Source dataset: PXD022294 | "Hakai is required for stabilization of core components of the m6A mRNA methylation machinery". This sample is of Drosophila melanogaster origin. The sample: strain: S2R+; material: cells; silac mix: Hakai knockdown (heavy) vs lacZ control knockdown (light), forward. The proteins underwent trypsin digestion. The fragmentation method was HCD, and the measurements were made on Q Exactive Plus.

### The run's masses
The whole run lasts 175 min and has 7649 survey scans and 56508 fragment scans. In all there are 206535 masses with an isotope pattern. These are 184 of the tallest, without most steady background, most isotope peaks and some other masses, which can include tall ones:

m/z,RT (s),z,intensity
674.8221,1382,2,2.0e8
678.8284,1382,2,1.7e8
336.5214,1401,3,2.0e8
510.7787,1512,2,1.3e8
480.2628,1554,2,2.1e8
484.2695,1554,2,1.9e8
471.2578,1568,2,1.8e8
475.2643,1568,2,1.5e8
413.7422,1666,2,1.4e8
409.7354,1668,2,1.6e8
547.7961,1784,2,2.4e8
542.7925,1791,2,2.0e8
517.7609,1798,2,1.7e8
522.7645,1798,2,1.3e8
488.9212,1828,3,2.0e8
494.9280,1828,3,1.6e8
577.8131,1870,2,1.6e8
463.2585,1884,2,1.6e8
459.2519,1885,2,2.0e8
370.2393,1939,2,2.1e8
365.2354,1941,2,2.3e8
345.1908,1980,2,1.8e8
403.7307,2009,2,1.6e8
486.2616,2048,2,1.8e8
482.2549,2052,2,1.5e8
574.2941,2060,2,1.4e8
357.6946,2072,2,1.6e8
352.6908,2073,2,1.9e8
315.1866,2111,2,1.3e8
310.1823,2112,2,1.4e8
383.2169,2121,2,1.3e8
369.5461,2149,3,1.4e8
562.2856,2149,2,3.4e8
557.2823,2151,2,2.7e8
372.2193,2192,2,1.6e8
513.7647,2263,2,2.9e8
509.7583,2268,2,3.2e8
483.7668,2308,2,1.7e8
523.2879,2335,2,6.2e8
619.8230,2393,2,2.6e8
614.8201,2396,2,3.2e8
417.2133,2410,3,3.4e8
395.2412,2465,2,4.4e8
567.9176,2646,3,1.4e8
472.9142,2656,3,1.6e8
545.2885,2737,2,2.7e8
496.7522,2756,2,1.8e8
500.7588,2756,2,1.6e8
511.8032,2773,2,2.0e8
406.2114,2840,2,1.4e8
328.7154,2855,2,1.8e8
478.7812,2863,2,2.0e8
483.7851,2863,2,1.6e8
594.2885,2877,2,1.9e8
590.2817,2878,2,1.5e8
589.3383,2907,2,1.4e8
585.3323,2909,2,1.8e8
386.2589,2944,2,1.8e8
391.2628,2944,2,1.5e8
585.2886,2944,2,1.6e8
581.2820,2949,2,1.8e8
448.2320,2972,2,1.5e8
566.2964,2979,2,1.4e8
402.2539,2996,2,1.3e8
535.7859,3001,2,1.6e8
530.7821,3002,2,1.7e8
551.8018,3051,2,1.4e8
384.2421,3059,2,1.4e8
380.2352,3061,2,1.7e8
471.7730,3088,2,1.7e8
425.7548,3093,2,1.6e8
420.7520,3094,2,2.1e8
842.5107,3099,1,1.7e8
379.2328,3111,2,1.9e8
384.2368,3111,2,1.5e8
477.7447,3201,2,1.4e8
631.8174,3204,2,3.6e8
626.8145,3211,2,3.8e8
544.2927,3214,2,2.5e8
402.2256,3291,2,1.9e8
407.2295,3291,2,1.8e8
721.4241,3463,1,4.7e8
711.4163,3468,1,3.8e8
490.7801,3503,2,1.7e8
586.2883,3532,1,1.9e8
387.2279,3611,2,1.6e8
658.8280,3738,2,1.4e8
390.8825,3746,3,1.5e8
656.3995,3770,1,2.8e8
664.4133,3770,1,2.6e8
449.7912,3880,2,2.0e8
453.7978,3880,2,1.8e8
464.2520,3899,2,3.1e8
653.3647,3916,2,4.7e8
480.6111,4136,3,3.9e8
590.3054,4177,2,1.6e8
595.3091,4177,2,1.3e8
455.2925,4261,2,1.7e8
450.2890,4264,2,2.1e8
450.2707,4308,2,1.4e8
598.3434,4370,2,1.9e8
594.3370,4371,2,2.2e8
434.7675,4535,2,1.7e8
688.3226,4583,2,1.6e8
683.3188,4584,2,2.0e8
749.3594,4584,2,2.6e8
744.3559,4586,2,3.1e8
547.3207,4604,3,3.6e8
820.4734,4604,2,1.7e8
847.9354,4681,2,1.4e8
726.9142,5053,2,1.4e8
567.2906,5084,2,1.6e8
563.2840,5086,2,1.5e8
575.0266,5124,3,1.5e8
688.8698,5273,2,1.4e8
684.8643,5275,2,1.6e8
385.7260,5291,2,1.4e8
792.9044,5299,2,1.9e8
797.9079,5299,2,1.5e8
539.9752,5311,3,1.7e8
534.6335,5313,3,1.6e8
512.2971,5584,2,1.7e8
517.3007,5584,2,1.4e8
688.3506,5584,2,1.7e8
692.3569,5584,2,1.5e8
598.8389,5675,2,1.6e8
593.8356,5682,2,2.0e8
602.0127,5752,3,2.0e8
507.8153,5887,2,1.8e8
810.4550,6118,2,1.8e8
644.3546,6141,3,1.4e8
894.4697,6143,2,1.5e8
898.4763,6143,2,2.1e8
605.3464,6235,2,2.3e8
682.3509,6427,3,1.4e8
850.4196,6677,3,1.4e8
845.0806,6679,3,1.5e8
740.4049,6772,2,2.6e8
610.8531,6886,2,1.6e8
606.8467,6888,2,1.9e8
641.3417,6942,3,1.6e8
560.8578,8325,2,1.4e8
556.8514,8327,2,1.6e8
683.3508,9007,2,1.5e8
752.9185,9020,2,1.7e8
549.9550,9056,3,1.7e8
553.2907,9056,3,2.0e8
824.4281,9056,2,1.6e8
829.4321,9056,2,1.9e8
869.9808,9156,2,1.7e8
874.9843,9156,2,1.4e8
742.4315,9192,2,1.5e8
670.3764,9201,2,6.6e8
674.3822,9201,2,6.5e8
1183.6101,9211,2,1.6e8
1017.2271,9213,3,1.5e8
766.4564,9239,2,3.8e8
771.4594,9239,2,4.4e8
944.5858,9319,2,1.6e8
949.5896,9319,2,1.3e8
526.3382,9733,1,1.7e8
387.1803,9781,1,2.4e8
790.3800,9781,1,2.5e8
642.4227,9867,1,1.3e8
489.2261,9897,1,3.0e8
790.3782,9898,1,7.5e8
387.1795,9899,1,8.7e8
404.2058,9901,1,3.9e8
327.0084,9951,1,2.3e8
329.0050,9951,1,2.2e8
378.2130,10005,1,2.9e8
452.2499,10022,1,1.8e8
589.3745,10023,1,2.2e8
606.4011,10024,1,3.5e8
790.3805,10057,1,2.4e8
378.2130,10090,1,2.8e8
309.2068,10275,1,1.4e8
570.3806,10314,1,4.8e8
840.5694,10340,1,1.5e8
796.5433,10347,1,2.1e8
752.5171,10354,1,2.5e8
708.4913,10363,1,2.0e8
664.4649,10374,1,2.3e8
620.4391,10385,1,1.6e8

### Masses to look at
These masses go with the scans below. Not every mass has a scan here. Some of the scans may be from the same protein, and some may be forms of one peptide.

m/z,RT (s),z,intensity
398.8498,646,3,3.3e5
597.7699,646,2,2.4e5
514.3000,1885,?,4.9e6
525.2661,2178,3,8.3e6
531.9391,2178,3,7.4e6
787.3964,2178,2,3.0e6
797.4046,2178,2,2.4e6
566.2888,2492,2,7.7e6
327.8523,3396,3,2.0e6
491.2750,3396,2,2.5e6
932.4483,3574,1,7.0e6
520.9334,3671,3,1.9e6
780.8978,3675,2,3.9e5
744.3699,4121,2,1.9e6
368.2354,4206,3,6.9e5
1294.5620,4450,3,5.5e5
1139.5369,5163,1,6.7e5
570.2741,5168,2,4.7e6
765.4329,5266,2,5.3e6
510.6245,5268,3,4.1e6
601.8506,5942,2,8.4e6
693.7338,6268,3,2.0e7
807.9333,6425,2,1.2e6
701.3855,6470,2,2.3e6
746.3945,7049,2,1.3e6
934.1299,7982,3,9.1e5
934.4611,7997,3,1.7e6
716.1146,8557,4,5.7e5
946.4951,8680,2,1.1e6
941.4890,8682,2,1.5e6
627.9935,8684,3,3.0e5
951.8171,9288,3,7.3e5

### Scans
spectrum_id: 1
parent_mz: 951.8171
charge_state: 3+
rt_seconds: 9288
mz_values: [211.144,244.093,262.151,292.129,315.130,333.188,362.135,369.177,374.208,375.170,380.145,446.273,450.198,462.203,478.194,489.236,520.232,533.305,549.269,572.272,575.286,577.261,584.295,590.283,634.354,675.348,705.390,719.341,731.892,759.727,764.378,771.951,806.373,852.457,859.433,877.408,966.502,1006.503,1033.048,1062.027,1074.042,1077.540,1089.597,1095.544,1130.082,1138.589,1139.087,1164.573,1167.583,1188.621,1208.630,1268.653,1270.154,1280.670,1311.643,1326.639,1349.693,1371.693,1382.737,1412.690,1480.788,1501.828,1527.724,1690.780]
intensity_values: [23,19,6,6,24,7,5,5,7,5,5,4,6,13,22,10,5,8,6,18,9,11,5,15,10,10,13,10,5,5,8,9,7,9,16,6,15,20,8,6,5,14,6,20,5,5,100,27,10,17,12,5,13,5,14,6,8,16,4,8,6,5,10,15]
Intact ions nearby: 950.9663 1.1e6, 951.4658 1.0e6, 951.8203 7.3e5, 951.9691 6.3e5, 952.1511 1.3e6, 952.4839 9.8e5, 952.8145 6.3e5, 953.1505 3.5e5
Labelled peaks: 244.093: b3; 292.129: int GAY; 315.130: b4; 450.198: a5; 478.194: b5; 549.269: a6; 577.261: b6; 1033.048: y18++; 1089.597: y9; 1130.082: y20-H2O++; 1139.087: y20++; 1188.621: y21++; 1270.154: y22++; 1501.828: y13
Best hit: DAGAYVPDSFDTLGELIHHVYGELVK(+8.01) (highly likely, 90%)
From: ATP-citrate synthase (Acly, Q7KN85)

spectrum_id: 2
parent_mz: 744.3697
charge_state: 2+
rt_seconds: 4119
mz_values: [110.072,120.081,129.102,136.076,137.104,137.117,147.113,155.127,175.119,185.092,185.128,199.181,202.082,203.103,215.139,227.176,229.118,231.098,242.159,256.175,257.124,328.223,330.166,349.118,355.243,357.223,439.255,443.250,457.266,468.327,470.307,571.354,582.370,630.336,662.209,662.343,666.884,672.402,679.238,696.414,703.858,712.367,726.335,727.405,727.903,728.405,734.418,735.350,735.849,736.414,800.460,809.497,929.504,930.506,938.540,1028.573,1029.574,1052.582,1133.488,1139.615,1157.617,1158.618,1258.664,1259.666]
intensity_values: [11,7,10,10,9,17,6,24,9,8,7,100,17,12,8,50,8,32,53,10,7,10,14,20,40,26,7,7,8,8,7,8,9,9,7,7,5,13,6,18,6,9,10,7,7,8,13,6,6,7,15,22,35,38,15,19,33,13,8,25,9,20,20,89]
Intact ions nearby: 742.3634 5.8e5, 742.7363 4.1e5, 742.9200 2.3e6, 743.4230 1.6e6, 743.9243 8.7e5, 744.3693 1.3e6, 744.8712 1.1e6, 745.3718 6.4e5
Labelled peaks: 137.117: y1-H2O; 155.127: y1; 202.082: b3; 242.159: y2; 349.118: b4; 355.243: y3; 468.327: y4; 582.370: y5; 662.209: b7-NH3; 679.238: b7; 696.414: y6; 712.367: parent-CH4SO++; 735.849: parent-NH3++; 809.497: y7; 938.540: y8; 1052.582: y9; 1133.488: b11; 1139.615: y10
Best hit: SGGM(+15.99)SNELNNIISK(+8.01) (almost certain, 99%)
From: ATP-citrate synthase (Acly, Q7KN85)

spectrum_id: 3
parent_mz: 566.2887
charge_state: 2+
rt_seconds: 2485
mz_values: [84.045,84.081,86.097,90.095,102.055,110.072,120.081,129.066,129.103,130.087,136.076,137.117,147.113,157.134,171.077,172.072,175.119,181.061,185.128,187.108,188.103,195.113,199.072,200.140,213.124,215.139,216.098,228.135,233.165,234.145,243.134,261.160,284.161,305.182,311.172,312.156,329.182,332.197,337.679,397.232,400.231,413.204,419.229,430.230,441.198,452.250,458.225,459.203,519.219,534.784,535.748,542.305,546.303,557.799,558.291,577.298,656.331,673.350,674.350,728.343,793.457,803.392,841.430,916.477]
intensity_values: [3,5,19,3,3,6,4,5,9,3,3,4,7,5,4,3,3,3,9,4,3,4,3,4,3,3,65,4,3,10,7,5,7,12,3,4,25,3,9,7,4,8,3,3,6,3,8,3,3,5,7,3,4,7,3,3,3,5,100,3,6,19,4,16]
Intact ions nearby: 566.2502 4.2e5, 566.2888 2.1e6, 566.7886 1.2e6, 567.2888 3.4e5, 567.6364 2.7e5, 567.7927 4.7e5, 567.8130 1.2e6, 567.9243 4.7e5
Labelled peaks: 84.045: imm(E-H2O); 86.097: imm(L/I); 102.055: imm(E); 136.076: imm(Y); 185.128: y1; 188.103: a2; 199.072: b2-NH3; 200.140: int NL-CO; 215.139: int LE-CO; 216.098: b2; 228.135: int NL; 243.134: int LE; 311.172: b3-H2O; 312.156: b3-NH3; 329.182: b3; 337.679: y6++; 419.229: y3; 430.230: a4; 441.198: b4-NH3; 458.225: b4; 577.298: y5; 674.350: y6; 803.392: y7; 916.477: y8
Best hit: TNLEPGTAYR(+10.01) (almost certain, 99%)
From: Host cell factor (Hcf, Q9V4C8)

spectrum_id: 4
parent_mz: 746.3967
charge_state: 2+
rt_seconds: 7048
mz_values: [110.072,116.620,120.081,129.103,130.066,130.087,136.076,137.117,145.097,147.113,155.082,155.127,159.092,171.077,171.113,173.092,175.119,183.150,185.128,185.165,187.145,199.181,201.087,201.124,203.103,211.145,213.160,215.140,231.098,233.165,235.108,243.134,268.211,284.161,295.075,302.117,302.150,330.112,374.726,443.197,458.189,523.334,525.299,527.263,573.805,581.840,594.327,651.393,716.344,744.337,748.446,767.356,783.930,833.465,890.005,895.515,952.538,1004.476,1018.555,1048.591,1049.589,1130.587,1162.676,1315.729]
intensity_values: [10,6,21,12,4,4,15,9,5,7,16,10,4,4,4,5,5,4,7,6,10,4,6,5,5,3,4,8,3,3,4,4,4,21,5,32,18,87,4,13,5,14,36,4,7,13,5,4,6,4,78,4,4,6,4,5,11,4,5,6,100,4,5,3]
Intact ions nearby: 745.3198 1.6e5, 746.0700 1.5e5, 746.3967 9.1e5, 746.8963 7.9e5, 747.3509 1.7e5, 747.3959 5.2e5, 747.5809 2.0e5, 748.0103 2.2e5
Labelled peaks: 120.081: imm(F); 137.117: y1-H2O; 155.082: int PG; 155.127: y1; 183.150: int LP-CO; 185.128: int AI; 211.145: int LP; 268.211: y2; 302.117: a2; 302.150: int PGF; 330.112: b2; 374.726: y8++; 443.197: b3; 523.334: y5; 525.299: y11++; 527.263: int PGFPGA; 581.840: y12++; 651.393: y7; 716.344: a6; 744.337: b6; 748.446: y8; 895.515: y9; 952.538: y10; 1049.589: y11; 1162.676: y12
Best hit: TC(+125.05)LPGFPGAPSAIK(+8.01) (almost certain, 99%)
From: Host cell factor (Hcf, Q9V4C8)

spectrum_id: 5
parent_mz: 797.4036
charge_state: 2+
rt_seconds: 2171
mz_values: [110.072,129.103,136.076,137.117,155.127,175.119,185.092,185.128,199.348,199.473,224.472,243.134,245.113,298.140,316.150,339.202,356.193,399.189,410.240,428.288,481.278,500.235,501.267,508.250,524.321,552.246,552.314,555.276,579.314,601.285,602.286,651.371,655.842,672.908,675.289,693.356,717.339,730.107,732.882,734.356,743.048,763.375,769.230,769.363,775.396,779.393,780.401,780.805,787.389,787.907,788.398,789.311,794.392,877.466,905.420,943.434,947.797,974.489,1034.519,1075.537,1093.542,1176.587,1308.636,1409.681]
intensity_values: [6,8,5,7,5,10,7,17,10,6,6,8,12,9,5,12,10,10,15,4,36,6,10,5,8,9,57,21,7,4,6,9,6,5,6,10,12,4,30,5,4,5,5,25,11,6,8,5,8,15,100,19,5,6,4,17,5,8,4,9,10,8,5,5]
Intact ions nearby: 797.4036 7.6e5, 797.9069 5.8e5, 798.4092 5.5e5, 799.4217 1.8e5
Labelled peaks: 185.128: y1; 243.134: b2; 501.267: y4; 555.276: y9++; 651.371: b5; 717.339: y6; 732.882: y12++; 788.398: parent-H2O++; 877.466: b7; 943.434: y8; 1075.537: b9-H2O; 1093.542: b9; 1176.587: b10-H2O; 1308.636: b11; 1409.681: b12
Best hit: ELIER(+10.01)PESETNTR(+10.01) (almost certain, 99%)
From: Host cell factor (Hcf, Q9V4C8)

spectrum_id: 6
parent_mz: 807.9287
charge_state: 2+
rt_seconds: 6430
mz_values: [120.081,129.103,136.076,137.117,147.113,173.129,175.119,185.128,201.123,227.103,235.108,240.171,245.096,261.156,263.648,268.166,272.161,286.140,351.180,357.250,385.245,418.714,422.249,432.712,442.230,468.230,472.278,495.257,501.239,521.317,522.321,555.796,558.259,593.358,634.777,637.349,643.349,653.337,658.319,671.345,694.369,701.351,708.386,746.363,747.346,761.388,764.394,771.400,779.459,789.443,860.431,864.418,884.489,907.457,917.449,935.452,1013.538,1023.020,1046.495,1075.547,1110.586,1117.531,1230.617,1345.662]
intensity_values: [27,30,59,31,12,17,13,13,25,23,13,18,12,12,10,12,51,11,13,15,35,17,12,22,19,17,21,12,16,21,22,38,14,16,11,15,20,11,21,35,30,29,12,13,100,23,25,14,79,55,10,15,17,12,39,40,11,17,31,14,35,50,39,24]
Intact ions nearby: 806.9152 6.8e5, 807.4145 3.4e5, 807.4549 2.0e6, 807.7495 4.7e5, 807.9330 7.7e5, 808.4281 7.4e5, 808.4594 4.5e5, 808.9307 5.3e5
Labelled peaks: 173.129: a2; 175.119: y1; 201.123: b2; 268.166: int GIP; 272.161: b3; 357.250: a4; 385.245: b4; 747.346: y6; 860.431: y7; 917.449: y8; 1046.495: y9; 1117.531: y10; 1230.617: y11
Best hit: TVAIIAEGIPENMTR (almost certain, 99%)
From: ATP-citrate synthase (Acly, Q7KN85)

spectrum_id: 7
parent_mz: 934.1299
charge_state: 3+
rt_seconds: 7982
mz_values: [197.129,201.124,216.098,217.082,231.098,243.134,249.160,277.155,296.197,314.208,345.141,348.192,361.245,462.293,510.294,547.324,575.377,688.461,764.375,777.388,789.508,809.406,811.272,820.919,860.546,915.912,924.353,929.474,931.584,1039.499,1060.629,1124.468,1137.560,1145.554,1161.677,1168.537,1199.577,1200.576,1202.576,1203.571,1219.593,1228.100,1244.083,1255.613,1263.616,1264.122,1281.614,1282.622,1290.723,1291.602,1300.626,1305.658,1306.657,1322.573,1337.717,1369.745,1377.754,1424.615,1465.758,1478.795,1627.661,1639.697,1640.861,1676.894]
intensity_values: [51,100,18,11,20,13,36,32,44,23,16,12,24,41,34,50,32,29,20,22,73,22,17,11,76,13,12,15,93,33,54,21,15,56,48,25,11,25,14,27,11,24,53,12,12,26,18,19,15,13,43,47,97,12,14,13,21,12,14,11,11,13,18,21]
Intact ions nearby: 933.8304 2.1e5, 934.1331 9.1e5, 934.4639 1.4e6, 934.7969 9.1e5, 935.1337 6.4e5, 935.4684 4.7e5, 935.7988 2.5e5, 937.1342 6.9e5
Labelled peaks: 201.124: b2; 217.082: int SE; 231.098: int ET; 296.197: b3-H2O; 314.208: b3; 361.245: y3; 462.293: y4; 575.377: y5; 688.461: y6; 789.508: y7; 860.546: y8; 931.584: y9; 1060.629: y10; 1124.468: b9; 1161.677: y11; 1200.576: y21++; 1244.083: y22++; 1290.723: y12; 1300.626: y23++; 1322.573: b11; 1377.754: y13; 1478.795: y14; 1639.697: b14; 1676.894: y16
Best hit: SILSDDC(+125.05)HQPTTSETEAATILTTIK (almost certain, 99%)
From: Host cell factor (Hcf, Q9V4C8)
Probable co-eluting peptide: YIAPSGNYKVDDVVLETEFDGEITK/3 at m/z 934.80, with 277.155: b2; 348.192: b3; 809.406: y7; 1039.499: y9; 1168.537: y10

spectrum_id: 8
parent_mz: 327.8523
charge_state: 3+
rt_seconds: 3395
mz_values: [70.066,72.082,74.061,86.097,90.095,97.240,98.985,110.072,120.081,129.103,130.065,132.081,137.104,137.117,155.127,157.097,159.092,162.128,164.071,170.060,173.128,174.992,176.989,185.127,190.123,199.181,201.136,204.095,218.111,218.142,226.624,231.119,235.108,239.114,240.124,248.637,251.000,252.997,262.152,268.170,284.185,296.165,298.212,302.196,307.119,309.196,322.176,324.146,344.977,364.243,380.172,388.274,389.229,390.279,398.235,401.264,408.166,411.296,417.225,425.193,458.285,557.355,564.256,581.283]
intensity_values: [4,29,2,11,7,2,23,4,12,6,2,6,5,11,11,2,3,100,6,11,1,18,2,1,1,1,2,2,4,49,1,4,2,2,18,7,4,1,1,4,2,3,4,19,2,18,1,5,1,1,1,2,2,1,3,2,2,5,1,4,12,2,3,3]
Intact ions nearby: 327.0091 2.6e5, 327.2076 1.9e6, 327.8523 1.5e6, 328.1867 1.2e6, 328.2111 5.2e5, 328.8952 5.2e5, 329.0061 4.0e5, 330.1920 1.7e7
Labelled peaks: 72.082: imm(V); 74.061: imm(T); 110.072: imm(H); 120.081: imm(F); 137.117: y1-H2O; 155.127: y1; 159.092: imm(W); 201.136: y3++; 204.095: b3-H2O++; 284.185: y2-H2O; 302.196: y2; 322.176: parent-NH3+++; 324.146: b2; 389.229: y7-H2O++; 398.235: y7++; 401.264: y3; 425.193: b3; 458.285: y4; 557.355: y5; 581.283: b5
Best hit: WHTVGVFK(+8.01) (almost certain, 99%)
From: Host cell factor (Hcf, Q9V4C8)

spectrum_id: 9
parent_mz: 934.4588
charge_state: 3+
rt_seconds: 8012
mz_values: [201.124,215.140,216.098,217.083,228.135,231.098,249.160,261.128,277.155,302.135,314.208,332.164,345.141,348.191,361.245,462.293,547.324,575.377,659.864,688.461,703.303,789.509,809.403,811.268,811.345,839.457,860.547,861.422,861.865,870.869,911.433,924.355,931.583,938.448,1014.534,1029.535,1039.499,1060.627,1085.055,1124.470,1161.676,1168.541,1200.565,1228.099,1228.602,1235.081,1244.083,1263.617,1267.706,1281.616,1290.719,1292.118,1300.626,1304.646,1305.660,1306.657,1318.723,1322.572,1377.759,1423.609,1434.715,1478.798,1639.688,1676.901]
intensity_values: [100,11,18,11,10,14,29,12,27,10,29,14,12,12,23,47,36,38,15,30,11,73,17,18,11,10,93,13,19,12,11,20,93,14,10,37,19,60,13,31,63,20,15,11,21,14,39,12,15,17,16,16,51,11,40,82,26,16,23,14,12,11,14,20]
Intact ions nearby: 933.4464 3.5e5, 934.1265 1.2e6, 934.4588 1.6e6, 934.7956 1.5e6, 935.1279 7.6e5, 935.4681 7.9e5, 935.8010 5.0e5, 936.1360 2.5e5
Labelled peaks: 201.124: b2; 215.140: int TI; 217.083: int SE; 231.098: int ET; 302.135: int TEA; 314.208: b3; 361.245: y3; 462.293: y4; 575.377: y5; 688.461: y6; 703.303: b12-H2O++; 789.509: y7; 811.345: b14-H2O++; 860.547: y8; 861.865: b15-H2O++; 870.869: b15++; 931.583: y9; 1060.627: y10; 1124.470: b9; 1161.676: y11; 1200.565: y21++; 1235.081: y22-H2O++; 1244.083: y22++; 1290.719: y12; 1292.118: y23-NH3++; 1300.626: y23++; 1322.572: b11; 1377.759: y13; 1423.609: b12; 1478.798: y14; 1639.688: b14; 1676.901: y16
Best hit: SILSDDC(+125.05)HQPTTSETEAATILTTIK via the M+1 peak (almost certain, 99%)
From: Host cell factor (Hcf, Q9V4C8)

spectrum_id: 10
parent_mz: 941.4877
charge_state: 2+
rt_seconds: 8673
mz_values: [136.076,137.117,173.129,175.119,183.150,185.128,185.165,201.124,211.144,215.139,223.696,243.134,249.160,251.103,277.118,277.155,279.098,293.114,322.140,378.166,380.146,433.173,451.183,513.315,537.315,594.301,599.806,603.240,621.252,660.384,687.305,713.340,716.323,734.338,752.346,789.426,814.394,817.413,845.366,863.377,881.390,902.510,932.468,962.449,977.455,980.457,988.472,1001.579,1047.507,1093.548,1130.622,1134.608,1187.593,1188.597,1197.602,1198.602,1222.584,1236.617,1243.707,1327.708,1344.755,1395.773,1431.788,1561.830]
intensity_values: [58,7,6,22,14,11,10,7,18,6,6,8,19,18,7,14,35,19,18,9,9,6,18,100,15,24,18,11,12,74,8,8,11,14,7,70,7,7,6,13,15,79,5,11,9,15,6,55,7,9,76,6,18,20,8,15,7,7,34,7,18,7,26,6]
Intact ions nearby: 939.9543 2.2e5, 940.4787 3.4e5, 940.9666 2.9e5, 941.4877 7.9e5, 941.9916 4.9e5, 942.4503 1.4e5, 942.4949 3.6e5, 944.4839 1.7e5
Labelled peaks: 136.076: imm(Y); 175.119: y1; 215.139: int TL; 243.134: int LE; 277.118: int EF; 293.114: int YE; 322.140: b3; 380.146: int YES; 433.173: b4-H2O; 451.183: b4; 513.315: y4; 621.252: b6-H2O; 660.384: y5; 734.338: b7-H2O; 752.346: b7; 789.426: y6; 863.377: b8-H2O; 881.390: b8; 902.510: y7; 962.449: b9-H2O; 980.457: b9; 1001.579: y8; 1093.548: b10; 1130.622: y9; 1222.584: b11; 1243.707: y10; 1344.755: y11; 1431.788: y12
Best hit: SAYESTLEVLEFPQIR (almost certain, 98%)
From: ATP-citrate synthase (Acly, Q7KN85)

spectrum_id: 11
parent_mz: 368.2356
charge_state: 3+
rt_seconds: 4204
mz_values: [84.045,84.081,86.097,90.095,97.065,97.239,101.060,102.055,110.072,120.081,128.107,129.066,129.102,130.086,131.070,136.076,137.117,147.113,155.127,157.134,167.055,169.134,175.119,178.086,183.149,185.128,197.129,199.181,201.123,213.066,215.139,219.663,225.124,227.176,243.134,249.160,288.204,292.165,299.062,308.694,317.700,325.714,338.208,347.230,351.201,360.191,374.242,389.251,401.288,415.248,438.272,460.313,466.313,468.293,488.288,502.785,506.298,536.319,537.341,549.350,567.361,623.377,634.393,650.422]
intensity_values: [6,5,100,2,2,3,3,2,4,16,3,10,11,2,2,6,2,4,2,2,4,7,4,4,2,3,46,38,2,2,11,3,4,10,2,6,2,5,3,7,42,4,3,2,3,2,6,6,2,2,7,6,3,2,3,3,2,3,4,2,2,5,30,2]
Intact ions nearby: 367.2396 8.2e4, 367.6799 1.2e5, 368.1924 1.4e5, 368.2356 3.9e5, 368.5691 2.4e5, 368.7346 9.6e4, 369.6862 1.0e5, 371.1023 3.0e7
Labelled peaks: 84.045: imm(E-H2O); 84.081: imm(K-NH3); 86.097: imm(L/I); 102.055: a1; 129.102: y1-H2O; 130.086: y1-NH3; 136.076: imm(Y); 147.113: y1; 169.134: int PV-CO; 197.129: int PV; 199.181: int IL-CO; 215.139: a2; 225.124: b2-H2O; 227.176: int IL; 243.134: b2; 292.165: int YK; 317.700: y5++; 338.208: b3-H2O; 360.191: int PVY; 374.242: y6++; 438.272: y3; 488.288: int PVYK; 537.341: y4; 634.393: y5
Best hit: EILIPVYKK (almost certain, 99%)
From: ATP-citrate synthase (Acly, Q7KN85)

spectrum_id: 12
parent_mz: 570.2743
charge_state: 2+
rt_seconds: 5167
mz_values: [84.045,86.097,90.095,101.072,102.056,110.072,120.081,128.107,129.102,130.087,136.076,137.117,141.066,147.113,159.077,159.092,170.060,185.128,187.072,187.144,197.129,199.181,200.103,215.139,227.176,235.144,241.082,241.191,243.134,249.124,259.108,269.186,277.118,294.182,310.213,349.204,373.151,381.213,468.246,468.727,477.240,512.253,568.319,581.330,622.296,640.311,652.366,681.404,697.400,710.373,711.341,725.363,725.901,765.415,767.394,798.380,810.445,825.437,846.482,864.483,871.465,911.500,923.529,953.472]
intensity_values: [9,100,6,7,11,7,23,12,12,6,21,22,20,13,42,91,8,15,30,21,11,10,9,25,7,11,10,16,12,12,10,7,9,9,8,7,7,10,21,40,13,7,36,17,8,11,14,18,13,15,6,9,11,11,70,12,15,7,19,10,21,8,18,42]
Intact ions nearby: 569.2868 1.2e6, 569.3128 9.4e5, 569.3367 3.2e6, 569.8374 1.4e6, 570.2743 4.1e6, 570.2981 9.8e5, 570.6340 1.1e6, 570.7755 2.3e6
Labelled peaks: 84.045: imm(E-H2O); 86.097: imm(L/I); 102.056: imm(E); 120.081: imm(F); 129.102: y1-H2O; 130.087: y1-NH3; 147.113: y1; 159.077: a2; 159.092: imm(W); 187.072: b2; 215.139: int EI-CO; 243.134: int EI; 294.182: y2; 373.151: b3; 381.213: y3; 468.246: y4; 468.727: y8-NH3++; 477.240: y8++; 581.330: y5; 710.373: y6; 767.394: y7; 953.472: y8
Best hit: GEWGEISSFK (almost certain, 99%)
From: Host cell factor (Hcf, Q9V4C8)

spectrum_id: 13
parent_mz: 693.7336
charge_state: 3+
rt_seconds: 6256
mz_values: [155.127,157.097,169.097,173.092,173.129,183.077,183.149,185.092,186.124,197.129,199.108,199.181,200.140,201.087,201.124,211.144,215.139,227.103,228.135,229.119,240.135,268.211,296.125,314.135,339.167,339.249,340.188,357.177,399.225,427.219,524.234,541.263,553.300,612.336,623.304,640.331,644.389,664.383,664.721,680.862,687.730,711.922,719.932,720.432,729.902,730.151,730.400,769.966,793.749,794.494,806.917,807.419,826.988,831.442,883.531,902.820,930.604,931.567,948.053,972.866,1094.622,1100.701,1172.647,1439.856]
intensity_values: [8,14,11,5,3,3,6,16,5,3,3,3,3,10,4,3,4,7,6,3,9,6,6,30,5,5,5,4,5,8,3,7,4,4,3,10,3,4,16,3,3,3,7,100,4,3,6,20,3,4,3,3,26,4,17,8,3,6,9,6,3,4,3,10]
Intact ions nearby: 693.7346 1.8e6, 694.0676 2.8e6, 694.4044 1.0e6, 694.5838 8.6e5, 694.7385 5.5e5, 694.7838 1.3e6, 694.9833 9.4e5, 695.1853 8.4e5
Labelled peaks: no ion series assigned
Best hit: unknown

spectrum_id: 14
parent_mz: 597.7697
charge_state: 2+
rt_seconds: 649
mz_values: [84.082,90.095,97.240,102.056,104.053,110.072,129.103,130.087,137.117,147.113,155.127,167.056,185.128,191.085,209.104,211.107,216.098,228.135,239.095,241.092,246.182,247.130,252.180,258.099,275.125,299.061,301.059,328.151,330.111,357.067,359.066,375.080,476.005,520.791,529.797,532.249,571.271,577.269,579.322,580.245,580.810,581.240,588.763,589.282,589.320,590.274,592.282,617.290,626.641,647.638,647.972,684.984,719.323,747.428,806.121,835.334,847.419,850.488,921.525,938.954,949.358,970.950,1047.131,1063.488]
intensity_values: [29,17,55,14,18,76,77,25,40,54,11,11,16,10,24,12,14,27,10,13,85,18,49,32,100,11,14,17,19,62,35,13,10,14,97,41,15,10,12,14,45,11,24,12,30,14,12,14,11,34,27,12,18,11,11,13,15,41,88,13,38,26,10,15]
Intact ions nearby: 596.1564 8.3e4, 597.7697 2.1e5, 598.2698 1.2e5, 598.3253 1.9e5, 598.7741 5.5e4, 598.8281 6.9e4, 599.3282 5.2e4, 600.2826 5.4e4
Labelled peaks: 84.082: imm(K-NH3); 102.056: imm(E); 104.053: imm(M); 129.103: y1-H2O; 130.087: y1-NH3; 147.113: y1; 191.085: a2; 246.182: y2; 330.111: b3-H2O; 532.249: y9++; 588.763: parent-H2O++; 590.274: y5; 719.323: y6; 847.419: y7; 949.358: b8; 1063.488: y9
Best hit: MSEKENDDVK (almost certain, 99%)
From: Host cell factor (Hcf, Q9V4C8)

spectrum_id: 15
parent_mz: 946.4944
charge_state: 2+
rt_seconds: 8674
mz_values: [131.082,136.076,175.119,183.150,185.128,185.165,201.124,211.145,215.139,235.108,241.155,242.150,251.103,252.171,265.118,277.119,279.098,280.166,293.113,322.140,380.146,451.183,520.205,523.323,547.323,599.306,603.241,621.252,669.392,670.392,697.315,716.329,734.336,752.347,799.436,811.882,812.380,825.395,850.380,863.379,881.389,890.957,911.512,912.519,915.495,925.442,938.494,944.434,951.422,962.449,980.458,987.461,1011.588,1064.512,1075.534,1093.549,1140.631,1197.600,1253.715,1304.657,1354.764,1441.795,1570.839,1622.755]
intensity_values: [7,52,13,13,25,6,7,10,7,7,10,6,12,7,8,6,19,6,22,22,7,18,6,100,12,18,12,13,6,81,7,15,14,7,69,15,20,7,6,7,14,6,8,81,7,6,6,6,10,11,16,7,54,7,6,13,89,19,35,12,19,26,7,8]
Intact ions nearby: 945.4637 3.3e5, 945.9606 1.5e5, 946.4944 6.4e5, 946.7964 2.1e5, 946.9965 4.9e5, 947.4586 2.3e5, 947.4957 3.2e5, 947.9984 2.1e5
Against scan 10, the neutral mass is about 10.01 Da heavier. Recurring here: that scan's b3, b4, b7, b8, b9 and b10. Shifted by that mass: that scan's y1 to 185.128, y4 to 523.323, y5 to 670.392, y6 to 799.436, y7 to 912.519.
Labelled peaks: 131.082: a2; 136.076: imm(Y); 185.128: y1; 215.139: int TL; 235.108: int AY; 242.150: int QI; 265.118: int YE-CO; 277.119: int EF; 293.113: int YE; 322.140: b3; 380.146: int YES; 451.183: b4; 520.205: b5-H2O; 523.323: y4; 621.252: b6-H2O; 670.392: y5; 734.336: b7-H2O; 752.347: b7; 799.436: y6; 863.379: b8-H2O; 881.389: b8; 912.519: y7; 962.449: b9-H2O; 980.458: b9; 1011.588: y8; 1075.534: b10-H2O; 1093.549: b10; 1140.631: y9; 1253.715: y10; 1354.764: y11; 1441.795: y12; 1570.839: y13
Best hit: SAYESTLEVLEFPQIR(+10.01) (almost certain, 98%)
From: ATP-citrate synthase (Acly, Q7KN85)

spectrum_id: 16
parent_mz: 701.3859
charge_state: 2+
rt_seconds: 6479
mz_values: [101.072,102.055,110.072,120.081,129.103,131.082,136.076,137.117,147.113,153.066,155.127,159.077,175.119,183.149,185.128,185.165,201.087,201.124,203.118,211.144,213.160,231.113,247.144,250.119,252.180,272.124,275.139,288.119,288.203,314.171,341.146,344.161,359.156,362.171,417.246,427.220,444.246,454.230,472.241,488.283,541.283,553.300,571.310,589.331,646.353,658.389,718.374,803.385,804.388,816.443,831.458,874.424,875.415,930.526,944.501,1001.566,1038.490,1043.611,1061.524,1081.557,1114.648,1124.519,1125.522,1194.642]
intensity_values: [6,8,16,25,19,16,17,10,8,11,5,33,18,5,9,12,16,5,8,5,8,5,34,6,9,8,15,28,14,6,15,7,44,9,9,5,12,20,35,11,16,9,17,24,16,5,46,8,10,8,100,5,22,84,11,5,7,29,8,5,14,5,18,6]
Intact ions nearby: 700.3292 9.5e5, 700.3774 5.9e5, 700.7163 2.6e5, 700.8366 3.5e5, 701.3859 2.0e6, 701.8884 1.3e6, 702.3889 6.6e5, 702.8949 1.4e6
Labelled peaks: 102.055: imm(E); 131.082: a2; 159.077: b2; 175.119: y1; 185.128: int AL; 185.165: int LV-CO; 201.087: int AE; 213.160: int LV; 272.124: int AEA; 288.119: b3; 288.203: y2; 314.171: int EAL; 341.146: b4-H2O; 359.156: b4; 417.246: y3; 444.246: a5; 454.230: b5-H2O; 472.241: b5; 488.283: y4; 553.300: b6-H2O; 571.310: b6; 589.331: y5; 718.374: y6; 831.458: y7; 930.526: y8; 1043.611: y9; 1114.648: y10
Best hit: SAEALVLETAEIR (almost certain, 99%)
From: Host cell factor (Hcf, Q9V4C8)

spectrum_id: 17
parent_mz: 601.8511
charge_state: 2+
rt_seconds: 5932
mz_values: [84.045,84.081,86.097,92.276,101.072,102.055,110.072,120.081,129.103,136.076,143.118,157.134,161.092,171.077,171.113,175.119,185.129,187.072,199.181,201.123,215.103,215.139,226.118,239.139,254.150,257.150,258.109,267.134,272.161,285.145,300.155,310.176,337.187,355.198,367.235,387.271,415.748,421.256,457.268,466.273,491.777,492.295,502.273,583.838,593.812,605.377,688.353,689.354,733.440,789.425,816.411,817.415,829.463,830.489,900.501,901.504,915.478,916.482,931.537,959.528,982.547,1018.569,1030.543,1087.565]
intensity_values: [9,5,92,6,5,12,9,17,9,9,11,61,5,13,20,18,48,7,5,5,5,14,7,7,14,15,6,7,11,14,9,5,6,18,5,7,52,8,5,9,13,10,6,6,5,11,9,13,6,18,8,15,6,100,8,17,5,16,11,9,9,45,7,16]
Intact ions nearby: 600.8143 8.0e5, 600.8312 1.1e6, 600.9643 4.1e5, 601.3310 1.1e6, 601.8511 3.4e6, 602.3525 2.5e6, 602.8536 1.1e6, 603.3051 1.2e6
Labelled peaks: 84.045: imm(Q-NH3); 86.097: imm(L/I); 101.072: imm(Q); 120.081: imm(F); 157.134: a2; 175.119: y1; 185.129: b2; 201.123: int LS; 226.118: int PQ; 254.150: b3-H2O; 272.161: b3; 355.198: b4-H2O; 415.748: y7++; 421.256: y3; 457.268: y8-H2O++; 466.273: y8++; 492.295: y4; 605.377: y5; 733.440: y6; 830.489: y7; 931.537: y8; 1018.569: y9
Best hit: ALSTPQLAFVR (almost certain, 99%)
From: Host cell factor (Hcf, Q9V4C8)
Probable co-eluting peptide: LGEAC(+125.05)TIVIR/2 at m/z 600.33, with 171.113: b2; 300.155: b3; 387.271: y3; 829.463: y6; 900.501: y7

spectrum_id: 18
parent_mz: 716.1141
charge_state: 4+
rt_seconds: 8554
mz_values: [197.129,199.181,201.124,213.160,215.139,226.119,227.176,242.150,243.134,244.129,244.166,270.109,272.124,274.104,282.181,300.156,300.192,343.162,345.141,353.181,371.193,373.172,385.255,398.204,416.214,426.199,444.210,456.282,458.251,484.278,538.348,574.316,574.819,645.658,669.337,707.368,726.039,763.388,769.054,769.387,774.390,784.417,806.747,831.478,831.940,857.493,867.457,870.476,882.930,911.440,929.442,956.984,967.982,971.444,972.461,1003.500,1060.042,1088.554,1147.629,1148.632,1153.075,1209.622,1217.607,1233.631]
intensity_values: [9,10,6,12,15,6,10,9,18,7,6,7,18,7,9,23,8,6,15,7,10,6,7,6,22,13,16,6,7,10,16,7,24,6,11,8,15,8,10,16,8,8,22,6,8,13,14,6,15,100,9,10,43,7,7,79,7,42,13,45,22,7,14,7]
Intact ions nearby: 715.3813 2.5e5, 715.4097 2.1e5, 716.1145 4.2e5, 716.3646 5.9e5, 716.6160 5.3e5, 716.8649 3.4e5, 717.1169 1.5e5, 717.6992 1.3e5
Labelled peaks: 199.181: int IL-CO; 213.160: int VI; 215.139: int IE-CO; 227.176: int IL; 242.150: int GIA; 243.134: int IE; 270.109: b3-H2O; 272.124: int DGV; 274.104: int TDG; 300.156: int IEG; 343.162: int IGGD; 345.141: b4; 371.193: int EGIA; 373.172: int TDGV; 416.214: a5; 426.199: b5-H2O; 444.210: b5; 538.348: y4; 645.658: y17+++; 669.337: y18+++; 726.039: y20+++; 769.054: y21+++; 769.387: y21+++ M+1; 784.417: y6; 806.747: y22+++; 882.930: y15++; 911.440: y16++; 956.984: b20-H2O++; 967.982: y17++; 1003.500: y18++; 1060.042: y19++; 1088.554: y20++; 1153.075: y21++; 1209.622: y22++
Best hit: ATDGVIEGIAIGGDRYPGSTFMDHILR (highly likely, 90%)
From: ATP-citrate synthase (Acly, Q7KN85)

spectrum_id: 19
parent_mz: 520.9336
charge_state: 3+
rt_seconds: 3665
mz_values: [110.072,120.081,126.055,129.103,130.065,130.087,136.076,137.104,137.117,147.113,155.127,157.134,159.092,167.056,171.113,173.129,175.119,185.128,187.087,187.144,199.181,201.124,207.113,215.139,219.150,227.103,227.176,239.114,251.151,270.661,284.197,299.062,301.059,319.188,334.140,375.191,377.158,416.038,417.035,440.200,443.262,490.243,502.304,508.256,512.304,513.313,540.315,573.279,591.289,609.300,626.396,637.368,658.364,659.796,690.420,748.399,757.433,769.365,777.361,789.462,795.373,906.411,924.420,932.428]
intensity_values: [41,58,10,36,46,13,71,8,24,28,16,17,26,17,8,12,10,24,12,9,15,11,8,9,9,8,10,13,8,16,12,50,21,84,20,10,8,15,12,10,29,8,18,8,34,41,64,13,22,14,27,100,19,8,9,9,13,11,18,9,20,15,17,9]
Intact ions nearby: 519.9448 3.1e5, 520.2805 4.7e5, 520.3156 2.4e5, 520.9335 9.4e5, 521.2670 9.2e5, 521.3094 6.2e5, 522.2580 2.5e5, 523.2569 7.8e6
Labelled peaks: 110.072: imm(H); 129.103: y1-H2O; 130.087: y1-NH3; 147.113: y1; 159.092: imm(W); 187.144: int LT-CO; 215.139: int LT; 227.103: int EP; 251.151: int HL; 270.661: y5++; 319.188: y6++; 377.158: b4-H2O; 443.262: y4; 490.243: b5-H2O; 508.256: b5; 540.315: y5; 591.289: b6-H2O; 609.300: b6; 637.368: y6; 748.399: y7-H2O; 795.373: b7; 906.411: b8-H2O; 924.420: b8
Best hit: EGAHLTWEPPPAQK (almost certain, 99%)
From: Host cell factor (Hcf, Q9V4C8)

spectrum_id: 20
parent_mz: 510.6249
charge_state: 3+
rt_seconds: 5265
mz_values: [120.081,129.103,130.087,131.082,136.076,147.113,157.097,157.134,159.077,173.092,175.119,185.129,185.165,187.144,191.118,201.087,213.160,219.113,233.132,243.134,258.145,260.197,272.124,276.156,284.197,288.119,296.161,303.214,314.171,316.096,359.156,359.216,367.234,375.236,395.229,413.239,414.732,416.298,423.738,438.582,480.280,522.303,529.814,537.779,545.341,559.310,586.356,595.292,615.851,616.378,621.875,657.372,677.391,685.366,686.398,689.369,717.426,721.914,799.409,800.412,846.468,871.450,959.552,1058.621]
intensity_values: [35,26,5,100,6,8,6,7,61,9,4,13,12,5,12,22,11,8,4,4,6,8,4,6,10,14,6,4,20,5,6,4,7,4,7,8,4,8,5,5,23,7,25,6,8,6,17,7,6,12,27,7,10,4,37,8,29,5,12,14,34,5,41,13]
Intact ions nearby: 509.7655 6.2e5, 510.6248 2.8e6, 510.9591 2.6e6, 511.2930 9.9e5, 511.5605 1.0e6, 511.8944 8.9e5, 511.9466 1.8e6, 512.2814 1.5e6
Against scan 16, the neutral mass is about 128.10 Da heavier. Shared peaks include that scan's b2, b3 and b4. Moved by the same mass: scan 16's y1 to 303.214 (y2 here), y2 to 416.298 (y3 here), y3 to 545.341 (y4 here), y4 to 616.378 (y5 here), y5 to 717.426 (y6 here).
Labelled peaks: 129.103: y1-H2O; 130.087: y1-NH3; 131.082: a2; 147.113: y1; 157.134: int AL-CO; 159.077: b2; 173.092: int TA; 185.129: int AL; 185.165: int LV-CO; 201.087: int AE; 213.160: int LV; 243.134: int LE; 272.124: int AEA; 284.197: int ALV; 288.119: b3; 296.161: int EAL-H2O; 303.214: y2; 314.171: int EAL; 359.156: b4; 359.216: y6++; 413.239: int EALV; 414.732: y7-H2O++; 416.298: y3; 423.738: y7++; 480.280: y8++; 529.814: y9++; 545.341: y4; 586.356: y10++; 616.378: y5; 621.875: y11++; 677.391: y12-H2O++; 686.398: y12++; 717.426: y6; 721.914: y13++; 846.468: y7; 959.552: y8; 1058.621: y9
Best hit: SAEALVLETAEIRK (almost certain, 99%)
From: Host cell factor (Hcf, Q9V4C8)
Probable co-eluting peptide: FANYFLSR/2 at m/z 509.26, with 175.119: y1; 219.113: b2; 375.236: y3; 522.303: y4; 685.366: y5; 799.409: y6

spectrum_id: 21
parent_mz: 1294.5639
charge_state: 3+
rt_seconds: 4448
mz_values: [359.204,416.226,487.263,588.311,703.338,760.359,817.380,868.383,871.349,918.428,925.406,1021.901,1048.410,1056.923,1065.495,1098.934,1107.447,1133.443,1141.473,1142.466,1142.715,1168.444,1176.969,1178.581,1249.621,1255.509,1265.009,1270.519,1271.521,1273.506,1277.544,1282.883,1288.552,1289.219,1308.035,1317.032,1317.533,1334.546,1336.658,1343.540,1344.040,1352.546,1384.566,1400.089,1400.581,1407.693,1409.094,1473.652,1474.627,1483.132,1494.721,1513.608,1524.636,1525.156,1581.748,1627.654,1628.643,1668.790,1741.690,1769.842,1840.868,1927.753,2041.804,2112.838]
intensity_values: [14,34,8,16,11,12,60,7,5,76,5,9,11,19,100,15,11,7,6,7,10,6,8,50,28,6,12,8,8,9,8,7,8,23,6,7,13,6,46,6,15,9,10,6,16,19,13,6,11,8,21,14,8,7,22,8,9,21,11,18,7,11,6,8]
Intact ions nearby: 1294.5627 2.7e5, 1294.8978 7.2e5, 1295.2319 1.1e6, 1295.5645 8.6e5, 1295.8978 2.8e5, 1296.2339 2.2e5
Labelled peaks: 359.204: y3; 416.226: y4; 487.263: y5; 588.311: y6; 703.338: y7; 760.359: y8; 817.380: y9; 868.383: b8; 871.349: b16++; 918.428: y10; 925.406: b9; 1048.410: b20-NH3++; 1056.923: b20++; 1065.495: y11; 1098.934: b21-NH3++; 1107.447: b21++; 1141.473: b11; 1142.466: b11 M+1; 1178.581: y12; 1249.621: y13; 1265.009: b25-NH3++; 1270.519: b12; 1271.521: b12 M+1; 1273.506: b25++; 1288.552: parent-H2O+++; 1308.035: b26-H2O++; 1317.032: b26++; 1317.533: b26++ M+1; 1336.658: y14; 1343.540: b27-H2O++; 1344.040: b27-NH3++; 1352.546: b27++; 1384.566: b13; 1400.089: b28-H2O++; 1400.581: b28-NH3++; 1407.693: y15; 1409.094: b28++; 1494.721: y16; 1513.608: b14; 1524.636: b30-NH3++; 1581.748: y17; 1627.654: b15; 1668.790: y18; 1741.690: b16; 1769.842: y19; 1840.868: y20; 1927.753: b18; 2041.804: b19; 2112.838: b20
Best hit: LSESEGQHGSEENENNGENATSSSASALFTGGDTAGPSR (almost certain, 99%)
From: Host cell factor (Hcf, Q9V4C8)

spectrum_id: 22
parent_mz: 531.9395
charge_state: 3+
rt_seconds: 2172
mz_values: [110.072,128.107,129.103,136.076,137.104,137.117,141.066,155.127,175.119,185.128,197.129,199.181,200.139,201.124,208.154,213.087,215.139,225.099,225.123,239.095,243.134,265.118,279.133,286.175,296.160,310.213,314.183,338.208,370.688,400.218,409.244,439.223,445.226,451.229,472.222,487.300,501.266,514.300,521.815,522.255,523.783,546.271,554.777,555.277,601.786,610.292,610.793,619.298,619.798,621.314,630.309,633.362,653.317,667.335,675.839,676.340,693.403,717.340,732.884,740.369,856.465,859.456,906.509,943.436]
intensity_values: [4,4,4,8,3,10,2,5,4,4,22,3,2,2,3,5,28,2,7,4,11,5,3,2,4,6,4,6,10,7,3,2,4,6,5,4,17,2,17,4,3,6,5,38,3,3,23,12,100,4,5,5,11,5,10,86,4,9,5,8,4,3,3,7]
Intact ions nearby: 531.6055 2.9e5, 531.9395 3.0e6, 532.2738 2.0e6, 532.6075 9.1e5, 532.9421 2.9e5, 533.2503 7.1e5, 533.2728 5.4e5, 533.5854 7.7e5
Same neutral mass as scan 5, in a different charge state and at about the same time. Shared peaks include that scan's b2, y1, y4, y6, y8, y9++ and y12++.
Labelled peaks: 185.128: y1; 215.139: a2; 225.123: b2-H2O; 243.134: b2; 286.175: y2; 296.160: int ER(+10.01); 338.208: b3-H2O; 400.218: y3; 409.244: int IER(+10.01); 451.229: y11+++; 472.222: y8++; 501.266: y4; 522.255: int ER(+10.01)PE; 546.271: y9-H2O++; 555.277: y9++; 610.793: y10-H2O++; 619.798: y10++; 630.309: y5; 633.362: b5-H2O; 667.335: y11-H2O++; 676.340: y11++; 717.340: y6; 732.884: y12++; 859.456: b7-H2O; 943.436: y8
Best hit: ELIER(+10.01)PESETNTR(+10.01) (almost certain, 99%)
From: Host cell factor (Hcf, Q9V4C8)

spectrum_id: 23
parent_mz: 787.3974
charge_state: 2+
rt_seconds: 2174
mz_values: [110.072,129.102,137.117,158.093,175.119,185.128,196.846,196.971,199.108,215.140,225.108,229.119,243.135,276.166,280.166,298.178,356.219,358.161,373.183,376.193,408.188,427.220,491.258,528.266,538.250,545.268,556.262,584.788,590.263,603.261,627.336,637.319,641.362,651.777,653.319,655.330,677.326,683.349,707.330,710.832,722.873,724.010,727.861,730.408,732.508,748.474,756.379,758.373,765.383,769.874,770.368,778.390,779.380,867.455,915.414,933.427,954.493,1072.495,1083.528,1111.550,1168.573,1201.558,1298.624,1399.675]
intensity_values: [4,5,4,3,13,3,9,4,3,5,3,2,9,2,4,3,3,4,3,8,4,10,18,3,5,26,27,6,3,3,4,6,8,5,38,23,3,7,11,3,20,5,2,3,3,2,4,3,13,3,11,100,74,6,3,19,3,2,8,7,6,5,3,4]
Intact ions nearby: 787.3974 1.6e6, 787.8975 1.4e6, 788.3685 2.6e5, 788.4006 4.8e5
Compared with scan 5, this peptide measures about 20.01 Da lighter. Shared peaks include that scan's b2. Moved by the same mass, divided by the ion's charge: scan 5's y9++ to 545.268, y12++ to 722.873.
Labelled peaks: 158.093: y1-NH3; 175.119: y1; 215.140: a2; 243.135: b2; 276.166: y2; 356.219: b3; 373.183: y3-NH3; 491.258: y4; 545.268: y9++; 641.362: b5; 707.330: y6; 722.873: y12++; 778.390: parent-H2O++; 867.455: b7; 915.414: y8-H2O; 933.427: y8; 954.493: b8; 1072.495: y9-NH3; 1083.528: b9; 1298.624: b11; 1399.675: b12
Best hit: ELIERPESETNTR (almost certain, 99%)
From: Host cell factor (Hcf, Q9V4C8)

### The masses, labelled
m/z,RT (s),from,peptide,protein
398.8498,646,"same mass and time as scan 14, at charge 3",MSEKENDDVK,Hcf
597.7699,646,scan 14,MSEKENDDVK,Hcf
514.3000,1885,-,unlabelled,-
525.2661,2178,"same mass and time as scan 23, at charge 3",ELIERPESETNTR,Hcf
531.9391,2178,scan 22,ELIER(+10.01)PESETNTR(+10.01),Hcf
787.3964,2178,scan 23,ELIERPESETNTR,Hcf
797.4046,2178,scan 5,ELIER(+10.01)PESETNTR(+10.01),Hcf
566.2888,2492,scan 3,TNLEPGTAYR(+10.01),Hcf
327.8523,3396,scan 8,WHTVGVFK(+8.01),Hcf
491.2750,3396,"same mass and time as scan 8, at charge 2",WHTVGVFK(+8.01),Hcf
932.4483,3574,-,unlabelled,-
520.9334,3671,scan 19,EGAHLTWEPPPAQK,Hcf
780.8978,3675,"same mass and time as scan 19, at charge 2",EGAHLTWEPPPAQK,Hcf
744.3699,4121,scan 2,SGGM(+15.99)SNELNNIISK(+8.01),Acly
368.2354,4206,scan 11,EILIPVYKK,Acly
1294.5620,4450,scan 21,LSESEGQHGSEENENNGENATSSSASALFTGGDTAGPSR,Hcf
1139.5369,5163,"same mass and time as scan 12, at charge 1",GEWGEISSFK,Hcf
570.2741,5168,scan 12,GEWGEISSFK,Hcf
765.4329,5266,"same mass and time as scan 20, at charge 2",SAEALVLETAEIRK,Hcf
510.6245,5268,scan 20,SAEALVLETAEIRK,Hcf
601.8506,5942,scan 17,ALSTPQLAFVR,Hcf
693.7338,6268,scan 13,unlabelled,-
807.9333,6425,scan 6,TVAIIAEGIPENMTR,Acly
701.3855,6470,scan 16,SAEALVLETAEIR,Hcf
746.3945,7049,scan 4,TC(+125.05)LPGFPGAPSAIK(+8.01),Hcf
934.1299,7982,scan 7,SILSDDC(+125.05)HQPTTSETEAATILTTIK,Hcf
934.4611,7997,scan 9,SILSDDC(+125.05)HQPTTSETEAATILTTIK via the M+1 peak,Hcf
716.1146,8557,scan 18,ATDGVIEGIAIGGDRYPGSTFMDHILR,Acly
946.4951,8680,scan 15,SAYESTLEVLEFPQIR(+10.01),Acly
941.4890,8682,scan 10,SAYESTLEVLEFPQIR,Acly
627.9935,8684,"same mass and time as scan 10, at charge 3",SAYESTLEVLEFPQIR,Acly
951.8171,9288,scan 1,DAGAYVPDSFDTLGELIHHVYGELVK(+8.01),Acly

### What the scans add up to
- Scans 1, 2, 6, 10, 11, 15 and 18: 6 peptides of ATP-citrate synthase (Acly, Q7KN85). These scans cover residues 559-567, 589-619, 675-715 and 793-818 of its 1112 residues.
- Scans 3, 4, 5, 7, 8, 9, 12, 14, 16, 17, 19, 20, 21, 22 and 23: 12 peptides of Host cell factor (Hcf, Q9V4C8). These scans cover residues 1021-1059, 1101-1110, 1116-1154, 1220-1232, 1263-1270, 1307-1316, 1328-1351, 1358-1371 and 1392-1402 of its 1500 residues.